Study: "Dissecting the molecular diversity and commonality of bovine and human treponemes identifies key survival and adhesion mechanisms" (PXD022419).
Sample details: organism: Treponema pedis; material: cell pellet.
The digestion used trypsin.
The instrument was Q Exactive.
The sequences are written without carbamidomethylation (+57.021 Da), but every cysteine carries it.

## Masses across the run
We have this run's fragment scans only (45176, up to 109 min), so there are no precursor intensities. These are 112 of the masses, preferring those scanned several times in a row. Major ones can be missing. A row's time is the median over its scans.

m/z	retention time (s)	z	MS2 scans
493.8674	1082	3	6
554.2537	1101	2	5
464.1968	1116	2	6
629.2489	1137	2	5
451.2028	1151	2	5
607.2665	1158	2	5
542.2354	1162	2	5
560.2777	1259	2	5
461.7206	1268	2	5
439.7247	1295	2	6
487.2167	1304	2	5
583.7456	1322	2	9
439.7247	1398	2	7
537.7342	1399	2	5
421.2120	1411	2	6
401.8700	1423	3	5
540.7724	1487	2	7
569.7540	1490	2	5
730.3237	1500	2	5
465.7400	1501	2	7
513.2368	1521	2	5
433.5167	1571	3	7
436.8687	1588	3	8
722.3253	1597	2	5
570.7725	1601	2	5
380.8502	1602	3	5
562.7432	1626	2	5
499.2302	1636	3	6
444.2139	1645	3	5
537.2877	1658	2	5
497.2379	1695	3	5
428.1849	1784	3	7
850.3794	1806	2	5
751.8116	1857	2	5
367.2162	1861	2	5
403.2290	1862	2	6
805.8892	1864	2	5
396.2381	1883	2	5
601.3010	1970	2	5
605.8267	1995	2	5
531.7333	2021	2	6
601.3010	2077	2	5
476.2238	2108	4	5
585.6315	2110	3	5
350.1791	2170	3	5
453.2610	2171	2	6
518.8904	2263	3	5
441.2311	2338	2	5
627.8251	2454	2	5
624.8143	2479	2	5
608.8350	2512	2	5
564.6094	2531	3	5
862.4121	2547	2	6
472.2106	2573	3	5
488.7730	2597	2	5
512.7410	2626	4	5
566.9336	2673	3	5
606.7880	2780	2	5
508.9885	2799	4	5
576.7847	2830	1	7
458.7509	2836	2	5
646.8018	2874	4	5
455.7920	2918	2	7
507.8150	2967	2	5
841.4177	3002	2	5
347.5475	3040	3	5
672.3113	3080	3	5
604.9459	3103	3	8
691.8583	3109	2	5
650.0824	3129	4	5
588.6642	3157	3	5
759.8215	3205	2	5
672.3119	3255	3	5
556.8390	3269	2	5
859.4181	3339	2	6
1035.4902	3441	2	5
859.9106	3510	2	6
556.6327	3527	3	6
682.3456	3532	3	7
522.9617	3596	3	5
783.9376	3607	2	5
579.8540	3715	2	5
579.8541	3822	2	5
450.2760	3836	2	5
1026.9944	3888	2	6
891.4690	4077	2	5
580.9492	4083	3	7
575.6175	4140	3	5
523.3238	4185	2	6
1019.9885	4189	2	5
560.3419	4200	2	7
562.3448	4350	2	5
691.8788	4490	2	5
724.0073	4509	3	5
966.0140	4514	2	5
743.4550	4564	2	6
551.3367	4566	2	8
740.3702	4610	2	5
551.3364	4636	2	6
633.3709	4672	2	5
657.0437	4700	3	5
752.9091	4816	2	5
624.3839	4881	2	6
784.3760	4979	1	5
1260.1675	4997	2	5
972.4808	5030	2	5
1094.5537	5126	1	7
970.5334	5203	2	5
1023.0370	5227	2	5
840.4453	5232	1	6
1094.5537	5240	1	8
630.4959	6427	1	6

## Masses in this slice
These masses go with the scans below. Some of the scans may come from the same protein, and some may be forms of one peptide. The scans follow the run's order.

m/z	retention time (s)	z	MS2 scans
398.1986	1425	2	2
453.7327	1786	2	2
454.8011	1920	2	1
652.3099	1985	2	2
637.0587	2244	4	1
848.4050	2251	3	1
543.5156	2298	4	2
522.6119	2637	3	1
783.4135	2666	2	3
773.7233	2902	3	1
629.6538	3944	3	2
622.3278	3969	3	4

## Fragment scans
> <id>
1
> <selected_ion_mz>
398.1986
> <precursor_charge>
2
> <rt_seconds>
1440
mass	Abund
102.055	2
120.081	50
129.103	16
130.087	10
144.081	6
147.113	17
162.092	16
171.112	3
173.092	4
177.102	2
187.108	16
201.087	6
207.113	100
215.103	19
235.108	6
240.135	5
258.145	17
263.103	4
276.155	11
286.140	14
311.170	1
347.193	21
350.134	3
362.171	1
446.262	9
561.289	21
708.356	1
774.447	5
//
First choice: SFDVAEK
Conf.: 99%
Source protein: Rhodanese-like protein (TPE_1762, S6A497, Treponema pedis)
Explained peaks:
a2: 207.113
imm(F): 120.081
y3: 347.193
y5: 561.289
internal DV: 215.103
y1: 147.113
y2-H2O: 258.145
y1-H2O: 129.103
internal DV-CO: 187.108
internal DVA: 286.140
y2: 276.155
y1-NH3: 130.087
y4: 446.262
b2: 235.108
internal AE: 201.087
internal FD: 263.103
internal AE-CO: 173.092
internal VA: 171.112
b3: 350.134
imm(E): 102.055
y6: 708.356
internal FDV: 362.171

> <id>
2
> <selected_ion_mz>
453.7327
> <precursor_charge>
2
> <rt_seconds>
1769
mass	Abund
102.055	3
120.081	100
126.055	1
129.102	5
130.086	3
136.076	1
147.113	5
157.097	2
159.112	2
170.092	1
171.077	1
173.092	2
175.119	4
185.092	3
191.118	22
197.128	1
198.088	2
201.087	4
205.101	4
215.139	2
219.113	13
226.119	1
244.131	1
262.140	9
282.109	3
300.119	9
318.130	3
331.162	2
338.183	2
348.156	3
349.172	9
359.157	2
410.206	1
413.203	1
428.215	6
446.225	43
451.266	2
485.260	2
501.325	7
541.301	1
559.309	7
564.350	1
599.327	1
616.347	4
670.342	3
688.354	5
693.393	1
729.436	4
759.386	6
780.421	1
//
First choice: FAELPSDK
Conf.: 99%
Source protein: Rhodanese-like protein (TPE_1762, S6A497, Treponema pedis)
Explained peaks:
imm(F): 120.081
y4: 446.225
a2: 191.118
b2: 219.113
y3: 349.172
internal PSD: 300.119
y2: 262.140
y5: 559.309
y7: 759.386
y4-H2O: 428.215
y6: 688.354
y1: 147.113
y1-H2O: 129.102
internal AE: 201.087
internal PSD-H2O: 282.109
imm(E): 102.055
y1-NH3: 130.086
y6-H2O: 670.342
internal PS: 185.092
b3: 348.156
y3-H2O: 331.162
internal AE-CO: 173.092
internal PS-CO: 157.097
internal LPSD: 413.203
y2-H2O: 244.131
y5-H2O: 541.301

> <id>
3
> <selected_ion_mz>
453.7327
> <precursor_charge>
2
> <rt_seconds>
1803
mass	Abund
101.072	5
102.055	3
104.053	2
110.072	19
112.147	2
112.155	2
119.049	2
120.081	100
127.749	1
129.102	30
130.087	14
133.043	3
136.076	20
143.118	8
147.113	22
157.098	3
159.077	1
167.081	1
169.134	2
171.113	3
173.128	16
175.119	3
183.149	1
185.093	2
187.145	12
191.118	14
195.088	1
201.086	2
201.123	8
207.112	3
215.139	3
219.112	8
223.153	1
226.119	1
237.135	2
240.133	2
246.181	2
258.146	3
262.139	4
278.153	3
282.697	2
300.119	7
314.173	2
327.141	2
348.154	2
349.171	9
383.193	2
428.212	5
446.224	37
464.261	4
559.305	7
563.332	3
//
Same precursor as scan 2. Recurring here: that scan's b2, b3, y1, y2, y3, y4 and y5.
First choice: FAELPSDK
Conf.: 99%
Source protein: Rhodanese-like protein (TPE_1762, S6A497, Treponema pedis)
Explained peaks:
imm(F): 120.081
y4: 446.224
y1-H2O: 129.102
y1: 147.113
a2: 191.118
y1-NH3: 130.087
y3: 349.171
b2: 219.112
internal PSD: 300.119
y5: 559.305
y4-H2O: 428.212
y2: 262.139
imm(E): 102.055
internal PS-CO: 157.098
internal AE: 201.086
b3: 348.154
internal AEL: 314.173
internal PS: 185.093
internal PS-H2O: 167.081

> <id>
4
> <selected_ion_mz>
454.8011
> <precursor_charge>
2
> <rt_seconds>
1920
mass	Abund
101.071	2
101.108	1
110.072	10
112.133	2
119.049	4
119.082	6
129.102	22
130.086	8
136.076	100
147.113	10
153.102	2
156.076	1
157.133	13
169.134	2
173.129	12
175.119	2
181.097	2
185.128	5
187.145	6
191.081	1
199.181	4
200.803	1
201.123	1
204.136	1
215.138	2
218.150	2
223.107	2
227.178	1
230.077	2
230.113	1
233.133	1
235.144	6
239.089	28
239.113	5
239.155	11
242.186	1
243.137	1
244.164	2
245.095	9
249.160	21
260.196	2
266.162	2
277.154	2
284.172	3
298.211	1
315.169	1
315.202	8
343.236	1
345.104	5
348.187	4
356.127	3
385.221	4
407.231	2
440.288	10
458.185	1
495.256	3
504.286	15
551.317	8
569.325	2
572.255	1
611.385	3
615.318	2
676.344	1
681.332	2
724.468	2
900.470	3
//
First choice: AIILITHK
Conf.: 90%
Source protein: ABC transporter ATP-binding protein (TPE_1412, S5ZMT3, Treponema pedis)
Explained peaks:
y1-H2O: 129.102
a2: 157.133
y1: 147.113
imm(H): 110.072
y1-NH3: 130.086
b2: 185.128
y3: 385.221
y2: 284.172
y5: 611.385
y2-H2O: 266.162
y6: 724.468
b3: 298.211
imm(K): 101.108

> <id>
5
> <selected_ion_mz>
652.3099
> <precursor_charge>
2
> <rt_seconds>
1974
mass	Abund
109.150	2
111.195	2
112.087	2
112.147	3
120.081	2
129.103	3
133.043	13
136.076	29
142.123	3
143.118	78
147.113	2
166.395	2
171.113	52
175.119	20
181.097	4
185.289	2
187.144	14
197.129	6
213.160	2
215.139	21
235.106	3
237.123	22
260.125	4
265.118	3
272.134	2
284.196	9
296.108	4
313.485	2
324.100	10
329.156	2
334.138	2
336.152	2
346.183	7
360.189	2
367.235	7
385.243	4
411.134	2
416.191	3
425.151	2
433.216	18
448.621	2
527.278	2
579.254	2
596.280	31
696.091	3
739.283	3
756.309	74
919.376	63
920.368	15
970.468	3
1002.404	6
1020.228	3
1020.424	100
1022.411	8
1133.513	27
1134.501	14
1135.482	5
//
First choice: AVITYCYSGNR
Conf.: 99%
Source protein: Rhodanese-like protein (TPE_1762, S6A497, Treponema pedis)
Explained peaks:
y8: 1020.424
a2: 143.118
y6: 756.309
y7: 919.376
b2: 171.113
y5: 596.280
imm(Y): 136.076
y9: 1133.513
internal TY-CO: 237.123
internal IT: 215.139
y1: 175.119
y4: 433.216
internal IT-CO: 187.144
imm(C(cam)): 133.043
internal YC: 324.100
b3: 284.196
y3: 346.183
b4-H2O: 367.235
internal IT-H2O: 197.129
y8-H2O: 1002.404
internal YC-CO: 296.108
b4: 385.243
y6-NH3: 739.283
y4-NH3: 416.191
internal TY: 265.118
y2-NH3: 272.134
y5-NH3: 579.254
imm(R-NH3): 112.087
internal TYC: 425.151
internal VI: 213.160
internal CYS: 411.134
y3-NH3: 329.156

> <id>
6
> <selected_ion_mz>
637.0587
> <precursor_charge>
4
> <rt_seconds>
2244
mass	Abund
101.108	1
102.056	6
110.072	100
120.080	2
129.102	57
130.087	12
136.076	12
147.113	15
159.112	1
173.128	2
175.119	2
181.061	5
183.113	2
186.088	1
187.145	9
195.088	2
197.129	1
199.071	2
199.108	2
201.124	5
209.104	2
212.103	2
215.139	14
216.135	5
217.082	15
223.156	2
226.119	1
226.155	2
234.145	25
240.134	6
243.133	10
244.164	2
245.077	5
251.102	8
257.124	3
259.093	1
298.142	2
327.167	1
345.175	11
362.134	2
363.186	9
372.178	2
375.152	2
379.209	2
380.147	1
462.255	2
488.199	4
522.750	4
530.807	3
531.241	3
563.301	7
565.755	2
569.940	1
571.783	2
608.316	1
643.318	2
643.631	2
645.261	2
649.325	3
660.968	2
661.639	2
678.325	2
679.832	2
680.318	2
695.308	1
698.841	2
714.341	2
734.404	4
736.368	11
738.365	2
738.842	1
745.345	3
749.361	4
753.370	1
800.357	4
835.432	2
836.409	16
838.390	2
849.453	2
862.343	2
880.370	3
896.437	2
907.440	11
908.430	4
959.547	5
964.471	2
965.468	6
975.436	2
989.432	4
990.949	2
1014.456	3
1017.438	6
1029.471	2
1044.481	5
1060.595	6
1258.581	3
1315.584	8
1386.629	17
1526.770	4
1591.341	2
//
First choice: DEKDYTAGHLQGAIHASADTVESK via the M+2 peak
Conf.: 99%
Source protein: Rhodanese-like protein (TPE_1762, S6A497, Treponema pedis)
Explained peaks:
imm(H): 110.072
y1-H2O: 129.102
y2: 234.145
b13: 1386.629
y8: 836.409
y1: 147.113
a2: 217.082
y1-NH3: 130.087
imm(Y): 136.076
y9: 907.440
a3: 345.175
y3: 363.186
b12: 1315.584
y5: 563.301
imm(E): 102.056
b9: 1017.438
b2: 245.077
y2-H2O: 216.135
y10: 1044.481
internal TV: 201.124
y7: 749.361
b4: 488.199
y15: 1526.770
a9: 989.432
y10++: 522.750
b8: 880.370
internal QGA: 257.124
b11: 1258.581
internal HA: 209.104
b19+++: 660.968
y6: 678.325
internal GH: 195.088
y4: 462.255
y13++: 643.318
internal DYT-H2O: 362.134
internal TV-H2O: 183.113
y18++: 896.437
internal HLQ: 379.209
b19++: 990.949
y14-NH3++: 698.841
b8-H2O: 862.343
b10++: 565.755
internal TV-CO: 173.128
internal SADT: 375.152
internal DYT: 380.147
b16+++: 569.940
imm(K): 101.108
internal QG: 186.088

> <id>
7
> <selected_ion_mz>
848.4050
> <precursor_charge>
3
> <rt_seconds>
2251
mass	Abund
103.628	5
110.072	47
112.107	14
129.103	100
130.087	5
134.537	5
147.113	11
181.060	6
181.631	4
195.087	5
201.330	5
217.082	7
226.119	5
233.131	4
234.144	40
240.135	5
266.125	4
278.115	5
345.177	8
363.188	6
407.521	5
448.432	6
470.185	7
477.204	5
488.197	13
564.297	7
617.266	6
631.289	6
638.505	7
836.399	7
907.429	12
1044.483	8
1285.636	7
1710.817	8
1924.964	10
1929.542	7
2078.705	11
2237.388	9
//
First choice: DEKDYTAGHLQGAIHASADTVESK
Conf.: 90%
Source protein: Rhodanese-like protein (TPE_1762, S6A497, Treponema pedis)
Explained peaks:
y1-H2O: 129.103
imm(H): 110.072
y2: 234.144
b4: 488.197
y9: 907.429
y1: 147.113
y10: 1044.483
a3: 345.177
y13: 1285.636
y8: 836.399
b4-H2O: 470.185
a2: 217.082
y3: 363.188
y1-NH3: 130.087
internal GH: 195.087
internal AGH: 266.125

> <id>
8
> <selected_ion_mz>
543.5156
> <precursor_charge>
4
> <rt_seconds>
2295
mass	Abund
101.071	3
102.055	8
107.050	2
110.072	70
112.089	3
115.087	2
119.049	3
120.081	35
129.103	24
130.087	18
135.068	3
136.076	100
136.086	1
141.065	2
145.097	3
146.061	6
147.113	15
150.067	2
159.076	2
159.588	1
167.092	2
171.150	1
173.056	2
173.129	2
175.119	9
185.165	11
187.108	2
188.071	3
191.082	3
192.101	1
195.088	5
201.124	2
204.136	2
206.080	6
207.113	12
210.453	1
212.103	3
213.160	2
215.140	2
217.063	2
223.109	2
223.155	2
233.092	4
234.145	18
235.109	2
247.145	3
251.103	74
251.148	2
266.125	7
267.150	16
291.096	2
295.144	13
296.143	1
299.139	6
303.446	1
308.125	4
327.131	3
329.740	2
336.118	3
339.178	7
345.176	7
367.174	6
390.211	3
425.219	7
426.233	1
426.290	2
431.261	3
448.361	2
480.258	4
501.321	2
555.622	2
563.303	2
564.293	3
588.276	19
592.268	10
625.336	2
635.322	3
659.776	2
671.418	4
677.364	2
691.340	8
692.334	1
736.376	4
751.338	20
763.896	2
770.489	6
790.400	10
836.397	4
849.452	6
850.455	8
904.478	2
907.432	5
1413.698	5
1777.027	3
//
Against scan 7, this peptide measures about 372.16 Da lighter. The peaks in common include scan 7's y1, y2, y8 and y9.
First choice: DYTAGHLQGAIHASADTVESK
Conf.: 90%
Source protein: Rhodanese-like protein (TPE_1762, S6A497, Treponema pedis)
Explained peaks:
imm(Y): 136.076
a2: 251.103
imm(H): 110.072
y1-H2O: 129.103
y1-NH3: 130.087
y2: 234.145
y1: 147.113
imm(E): 102.055
y3-H2O: 345.176
internal AGH: 266.125
internal TAGH: 367.174
internal GH: 195.088
y14: 1413.698
y9: 907.432
y8: 836.397
imm(Q): 101.071
y15++: 763.896
internal GH-CO: 167.092
internal TV: 201.124
y5: 563.303
internal AS: 159.076
internal TV-CO: 173.129
internal AS-H2O: 141.065

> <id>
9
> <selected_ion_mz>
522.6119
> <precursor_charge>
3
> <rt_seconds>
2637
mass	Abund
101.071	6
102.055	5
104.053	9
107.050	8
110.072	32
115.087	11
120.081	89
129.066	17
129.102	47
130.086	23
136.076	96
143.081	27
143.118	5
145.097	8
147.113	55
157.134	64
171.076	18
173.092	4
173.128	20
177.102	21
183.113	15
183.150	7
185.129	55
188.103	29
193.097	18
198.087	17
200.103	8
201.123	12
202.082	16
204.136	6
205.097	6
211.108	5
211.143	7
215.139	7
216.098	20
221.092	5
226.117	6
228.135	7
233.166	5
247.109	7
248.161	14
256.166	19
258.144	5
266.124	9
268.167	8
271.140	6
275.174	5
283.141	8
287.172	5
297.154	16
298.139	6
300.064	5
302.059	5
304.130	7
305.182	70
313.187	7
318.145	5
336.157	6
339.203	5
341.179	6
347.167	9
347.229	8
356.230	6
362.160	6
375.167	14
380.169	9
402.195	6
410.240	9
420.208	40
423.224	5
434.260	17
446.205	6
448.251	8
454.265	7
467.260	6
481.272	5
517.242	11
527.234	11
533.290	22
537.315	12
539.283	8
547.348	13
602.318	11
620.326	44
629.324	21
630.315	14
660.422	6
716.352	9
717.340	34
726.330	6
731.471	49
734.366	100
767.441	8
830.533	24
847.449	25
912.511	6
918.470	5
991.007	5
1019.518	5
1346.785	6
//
First choice: LAAAGYTAINSLDGTK
Conf.: 99%
Source protein: Rhodanese-like protein (TPE_1762, S6A497, Treponema pedis)
Explained peaks:
y7: 734.366
imm(Y): 136.076
y3: 305.182
a2: 157.134
b2: 185.129
y1: 147.113
y1-H2O: 129.102
y6: 620.326
y4: 420.208
y7-NH3: 717.340
internal AA: 143.081
y8: 847.449
y1-NH3: 130.086
y5: 533.290
internal SL-CO: 173.128
b3: 256.166
internal GY-CO: 193.097
internal AG: 129.066
internal NS: 202.082
internal SL-H2O: 183.113
y2: 248.161
internal SL: 201.123
internal AA-CO: 115.087
y6-H2O: 602.318
y7-H2O: 716.352
internal AAG: 200.103
internal TA-CO: 145.097
internal IN: 228.135
internal AAAG: 271.140
internal AG-CO: 101.071
y4-H2O: 402.195
internal YTA: 336.157
internal YTA-H2O: 318.145
internal GY: 221.092
y5-H2O++: 258.144
y3-H2O: 287.172
internal TA: 173.092
Likely also present: NTVALLSSIK, charge 2, m/z 523.32; its peaks: b2 216.098, y3 347.229, y4 434.260, y5 547.348, y7 731.471, y8 830.533

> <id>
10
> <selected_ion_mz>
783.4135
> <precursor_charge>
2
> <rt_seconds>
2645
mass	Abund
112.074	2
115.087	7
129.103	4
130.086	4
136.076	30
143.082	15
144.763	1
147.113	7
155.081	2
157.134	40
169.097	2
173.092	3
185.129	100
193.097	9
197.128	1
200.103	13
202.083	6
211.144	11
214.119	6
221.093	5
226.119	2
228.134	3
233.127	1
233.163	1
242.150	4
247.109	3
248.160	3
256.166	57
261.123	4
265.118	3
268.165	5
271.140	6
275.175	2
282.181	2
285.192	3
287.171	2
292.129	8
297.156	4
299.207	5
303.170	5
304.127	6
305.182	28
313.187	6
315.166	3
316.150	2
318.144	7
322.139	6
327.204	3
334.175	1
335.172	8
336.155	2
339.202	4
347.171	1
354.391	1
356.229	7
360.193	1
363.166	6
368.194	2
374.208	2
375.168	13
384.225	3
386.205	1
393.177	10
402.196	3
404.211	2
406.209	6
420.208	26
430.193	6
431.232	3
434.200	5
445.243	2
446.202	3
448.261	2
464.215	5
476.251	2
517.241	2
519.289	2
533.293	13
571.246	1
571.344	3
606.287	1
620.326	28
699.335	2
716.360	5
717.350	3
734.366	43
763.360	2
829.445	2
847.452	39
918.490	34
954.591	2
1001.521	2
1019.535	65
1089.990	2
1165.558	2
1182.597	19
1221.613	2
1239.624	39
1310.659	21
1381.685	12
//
Same neutral mass as scan 9, in a different charge state and at about the same time. Recurring here: that scan's y1, y2, y3, y4, y5, y6, y7 and y8.
First choice: LAAAGYTAINSLDGTK
Conf.: 99%
Source protein: Rhodanese-like protein (TPE_1762, S6A497, Treponema pedis)
Explained peaks:
b2: 185.129
y10: 1019.535
b3: 256.166
y7: 734.366
a2: 157.134
y12: 1239.624
y8: 847.452
y9: 918.490
imm(Y): 136.076
y3: 305.182
y6: 620.326
y4: 420.208
y13: 1310.659
y11: 1182.597
internal AA: 143.082
internal AAG: 200.103
y5: 533.293
y14: 1381.685
internal AGYT: 393.177
internal GY-CO: 193.097
internal AGY: 292.129
a5: 356.229
internal YTA-H2O: 318.144
y1: 147.113
internal AA-CO: 115.087
internal AAAG: 271.140
internal GYT-H2O: 304.127
internal GYT: 322.139
internal NSLD: 430.193
internal AAGY: 363.166
internal AAA: 214.119
internal NS: 202.083
a4: 299.207
y7-H2O: 716.360
internal GY: 221.093
internal INS-H2O: 297.156
y1-NH3: 130.086
y1-H2O: 129.103
internal IN: 228.134
y4-H2O: 402.196
internal INS: 315.166
internal YT-H2O: 247.109
internal TA: 173.092
b5: 384.225
internal YT: 265.118
b4: 327.204
y2: 248.160
y10-H2O: 1001.521
y12-H2O: 1221.613
internal TA-H2O: 155.081
y3-H2O: 287.171
y8-H2O: 829.445
internal SLD: 316.150
internal YTA: 336.155
internal AINS: 386.205

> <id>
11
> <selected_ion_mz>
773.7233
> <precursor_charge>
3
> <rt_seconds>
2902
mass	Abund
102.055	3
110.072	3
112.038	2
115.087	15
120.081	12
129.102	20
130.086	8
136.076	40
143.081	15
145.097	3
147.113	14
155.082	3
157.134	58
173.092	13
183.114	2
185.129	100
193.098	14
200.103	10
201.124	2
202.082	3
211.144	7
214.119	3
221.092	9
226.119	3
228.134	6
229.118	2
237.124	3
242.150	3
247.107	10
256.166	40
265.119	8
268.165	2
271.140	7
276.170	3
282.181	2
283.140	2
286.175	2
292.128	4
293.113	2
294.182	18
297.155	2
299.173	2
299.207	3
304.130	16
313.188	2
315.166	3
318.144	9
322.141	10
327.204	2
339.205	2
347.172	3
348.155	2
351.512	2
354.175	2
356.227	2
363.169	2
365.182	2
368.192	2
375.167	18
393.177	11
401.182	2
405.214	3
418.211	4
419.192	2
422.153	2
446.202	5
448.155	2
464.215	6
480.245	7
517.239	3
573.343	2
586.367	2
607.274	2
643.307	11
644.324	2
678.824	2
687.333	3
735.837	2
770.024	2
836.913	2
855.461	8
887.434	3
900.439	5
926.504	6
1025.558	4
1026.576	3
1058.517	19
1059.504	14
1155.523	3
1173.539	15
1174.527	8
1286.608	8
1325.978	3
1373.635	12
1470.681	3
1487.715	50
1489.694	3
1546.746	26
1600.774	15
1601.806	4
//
Against scan 9, this peptide measures about 753.33 Da heavier. The peaks in common include scan 9's b2, b3 and y1. Moved by the same mass: that scan's y3 to 1058.517 (y9 here), y4 to 1173.539 (y10 here), y7 to 1487.715 (y13 here), y8 to 1600.774 (y14 here).
First choice: LAAAGYTAINSLDGTKEYGEFK
Conf.: 99%
Source protein: Rhodanese-like protein (TPE_1762, S6A497, Treponema pedis)
Explained peaks:
b2: 185.129
a2: 157.134
y13: 1487.715
imm(Y): 136.076
b3: 256.166
y1-H2O: 129.102
y9: 1058.517
y2: 294.182
internal GYT-H2O: 304.130
internal AA-CO: 115.087
y14: 1600.774
y10: 1173.539
internal AA: 143.081
y20-NH3++: 1059.504
internal GY-CO: 193.098
y1: 147.113
internal TA: 173.092
imm(F): 120.081
y5: 643.307
internal AGYT: 393.177
internal AAG: 200.103
internal GYT: 322.141
internal YT-H2O: 247.107
internal GY: 221.092
y1-NH3: 130.086
internal YT: 265.119
y4: 480.245
internal AAAG: 271.140
internal IN: 228.134
y7: 900.439
internal AGY: 292.128
y13-NH3: 1470.681
imm(E): 102.055
internal YT-CO: 237.124
a4: 299.207
internal TA-H2O: 155.082
internal INS: 315.166
internal TA-CO: 145.097
internal NS: 202.082
y12++: 687.333
y3-H2O: 405.214
y10-H2O: 1155.523
y2-H2O: 276.170
internal AAA: 214.119
internal INS-H2O: 297.155
internal SL-H2O: 183.114
y12-NH3++: 678.824
internal EY: 293.113
y13-NH3++: 735.837
internal AAGY: 363.169
internal TAI-H2O: 268.165
internal LD: 229.118
internal SL: 201.124
b4: 327.204
internal AIN: 299.173
internal TAI: 286.175

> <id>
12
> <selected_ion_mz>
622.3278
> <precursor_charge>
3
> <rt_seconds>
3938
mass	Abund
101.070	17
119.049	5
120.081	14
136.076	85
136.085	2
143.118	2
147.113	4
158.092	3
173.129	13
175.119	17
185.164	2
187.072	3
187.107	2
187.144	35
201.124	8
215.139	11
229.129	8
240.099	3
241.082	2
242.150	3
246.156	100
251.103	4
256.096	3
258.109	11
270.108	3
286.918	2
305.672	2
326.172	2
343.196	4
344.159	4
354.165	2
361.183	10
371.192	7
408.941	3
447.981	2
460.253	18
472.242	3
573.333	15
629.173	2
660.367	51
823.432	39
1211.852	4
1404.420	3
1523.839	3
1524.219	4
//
First choice: TLQELADTGLYSIVDAR
Conf.: 99%
Source protein: Rhodanese-like protein (TPE_1762, S6A497, Treponema pedis)
Explained peaks:
y2: 246.156
imm(Y): 136.076
y6: 660.367
y7: 823.432
a2: 187.144
y4: 460.253
imm(Q): 101.070
y1: 175.119
y5: 573.333
internal SI-CO: 173.129
internal QE: 258.109
b2: 215.139
y3: 361.183
internal SI: 201.124
y2-NH3: 229.129
internal LQE: 371.192
b3: 343.196
y3-NH3: 344.159
internal YS: 251.103
internal LQ: 242.150
y1-NH3: 158.092
b4: 472.242
internal AD: 187.072
internal QE-H2O: 240.099
b3-NH3: 326.172

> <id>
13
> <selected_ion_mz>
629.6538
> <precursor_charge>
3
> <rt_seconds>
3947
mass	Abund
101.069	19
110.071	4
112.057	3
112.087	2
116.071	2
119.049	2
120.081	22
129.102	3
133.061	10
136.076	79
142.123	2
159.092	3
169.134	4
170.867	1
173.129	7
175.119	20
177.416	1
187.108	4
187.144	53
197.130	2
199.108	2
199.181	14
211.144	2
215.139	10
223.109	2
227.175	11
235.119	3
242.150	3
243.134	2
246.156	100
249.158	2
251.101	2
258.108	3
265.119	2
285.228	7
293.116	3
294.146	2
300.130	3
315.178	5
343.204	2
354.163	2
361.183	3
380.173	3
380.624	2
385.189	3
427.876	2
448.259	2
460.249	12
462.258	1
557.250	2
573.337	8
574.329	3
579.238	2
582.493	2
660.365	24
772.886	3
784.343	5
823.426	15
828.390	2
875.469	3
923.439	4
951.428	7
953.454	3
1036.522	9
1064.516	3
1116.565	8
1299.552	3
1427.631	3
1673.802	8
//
Relative to scan 12, the neutral mass is about 21.98 Da heavier. Recurring here: that scan's b3, y1, y2, y3, y4, y5, y6 and y7.
First choice: TLQELADTGLYSIVDAR with a sodium ion in place of a proton (+21.982 Da); the site is not settled
Conf.: 90%
Source protein: Rhodanese-like protein (TPE_1762, S6A497, Treponema pedis)
Explained peaks:
y2: 246.156
imm(Y): 136.076
a2: 187.144
y6: 660.365
y1: 175.119
y7: 823.426
y4: 460.249
b2: 215.139
a10: 1036.522
y5: 573.337
b9: 951.428
a9: 923.439
y3: 361.183
b10: 1064.516
y14++: 772.886
internal LQ: 242.150
y15-NH3++: 828.390
b3: 343.204
imm(R-NH3): 112.087
internal YS: 251.101
internal YS-CO: 223.109
b2-H2O: 197.130

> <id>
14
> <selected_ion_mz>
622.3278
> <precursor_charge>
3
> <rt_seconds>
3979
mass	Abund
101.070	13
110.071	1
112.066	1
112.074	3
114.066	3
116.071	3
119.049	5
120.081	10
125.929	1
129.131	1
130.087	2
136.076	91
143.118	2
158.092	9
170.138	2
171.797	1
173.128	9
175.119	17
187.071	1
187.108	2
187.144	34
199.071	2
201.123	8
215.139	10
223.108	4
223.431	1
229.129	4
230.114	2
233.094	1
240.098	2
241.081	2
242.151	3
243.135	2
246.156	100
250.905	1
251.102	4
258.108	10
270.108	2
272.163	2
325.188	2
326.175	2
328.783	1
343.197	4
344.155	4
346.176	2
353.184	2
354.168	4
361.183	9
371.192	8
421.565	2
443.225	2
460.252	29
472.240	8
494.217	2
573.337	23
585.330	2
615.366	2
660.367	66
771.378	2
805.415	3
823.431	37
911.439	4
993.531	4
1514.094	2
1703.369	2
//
The same precursor as scan 12. Shared peaks include scan 12's b4, y1, y2, y3, y4, y5, y6 and y7.
First choice: TLQELADTGLYSIVDAR
Conf.: 99%
Source protein: Rhodanese-like protein (TPE_1762, S6A497, Treponema pedis)
Explained peaks:
y2: 246.156
imm(Y): 136.076
y6: 660.367
y7: 823.431
a2: 187.144
y4: 460.252
y5: 573.337
y1: 175.119
imm(Q): 101.070
b2: 215.139
internal QE: 258.108
internal SI-CO: 173.128
y1-NH3: 158.092
y3: 361.183
internal LQE: 371.192
internal SI: 201.123
b4: 472.240
y9: 993.531
b3: 343.197
b9-H2O: 911.439
y3-NH3: 344.155
y2-NH3: 229.129
internal YS: 251.102
internal YS-CO: 223.108
internal LQ: 242.151
y7-H2O: 805.415
b5: 585.330
internal QE-H2O: 240.098
internal EL: 243.135
b3-H2O: 325.188
internal LQE-H2O: 353.184
internal QE-CO: 230.114
y4-NH3: 443.225
internal TGL: 272.163
b3-NH3: 326.175
internal YS-H2O: 233.094
internal AD: 187.071

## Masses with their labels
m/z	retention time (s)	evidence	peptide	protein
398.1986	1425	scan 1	SFDVAEK	Rhodanese-like protein (S6A497)
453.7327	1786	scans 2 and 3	FAELPSDK	Rhodanese-like protein (S6A497)
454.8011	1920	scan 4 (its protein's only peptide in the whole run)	AIILITHK	ABC transporter ATP-binding protein (S5ZMT3) (rests on one peptide)
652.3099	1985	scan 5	AVITYCYSGNR	Rhodanese-like protein (S6A497)
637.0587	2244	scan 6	DEKDYTAGHLQGAIHASADTVESK via the M+2 peak	Rhodanese-like protein (S6A497)
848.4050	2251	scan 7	DEKDYTAGHLQGAIHASADTVESK	Rhodanese-like protein (S6A497)
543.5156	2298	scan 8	DYTAGHLQGAIHASADTVESK	Rhodanese-like protein (S6A497)
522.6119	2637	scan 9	LAAAGYTAINSLDGTK	Rhodanese-like protein (S6A497)
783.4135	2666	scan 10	LAAAGYTAINSLDGTK	Rhodanese-like protein (S6A497)
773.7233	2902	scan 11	LAAAGYTAINSLDGTKEYGEFK	Rhodanese-like protein (S6A497)
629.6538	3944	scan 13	TLQELADTGLYSIVDAR with a sodium ion in place of a proton (+21.982 Da); the site is not settled	Rhodanese-like protein (S6A497)
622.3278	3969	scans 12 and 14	TLQELADTGLYSIVDAR	Rhodanese-like protein (S6A497)

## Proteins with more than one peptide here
- Scans 1, 2, 3, 5, 6, 7, 8, 9, 10, 11, 12, 13 and 14: 8 peptides of Rhodanese-like protein (TPE_1762, S6A497, Treponema pedis). These scans cover residues 110-198 of its 201 residues.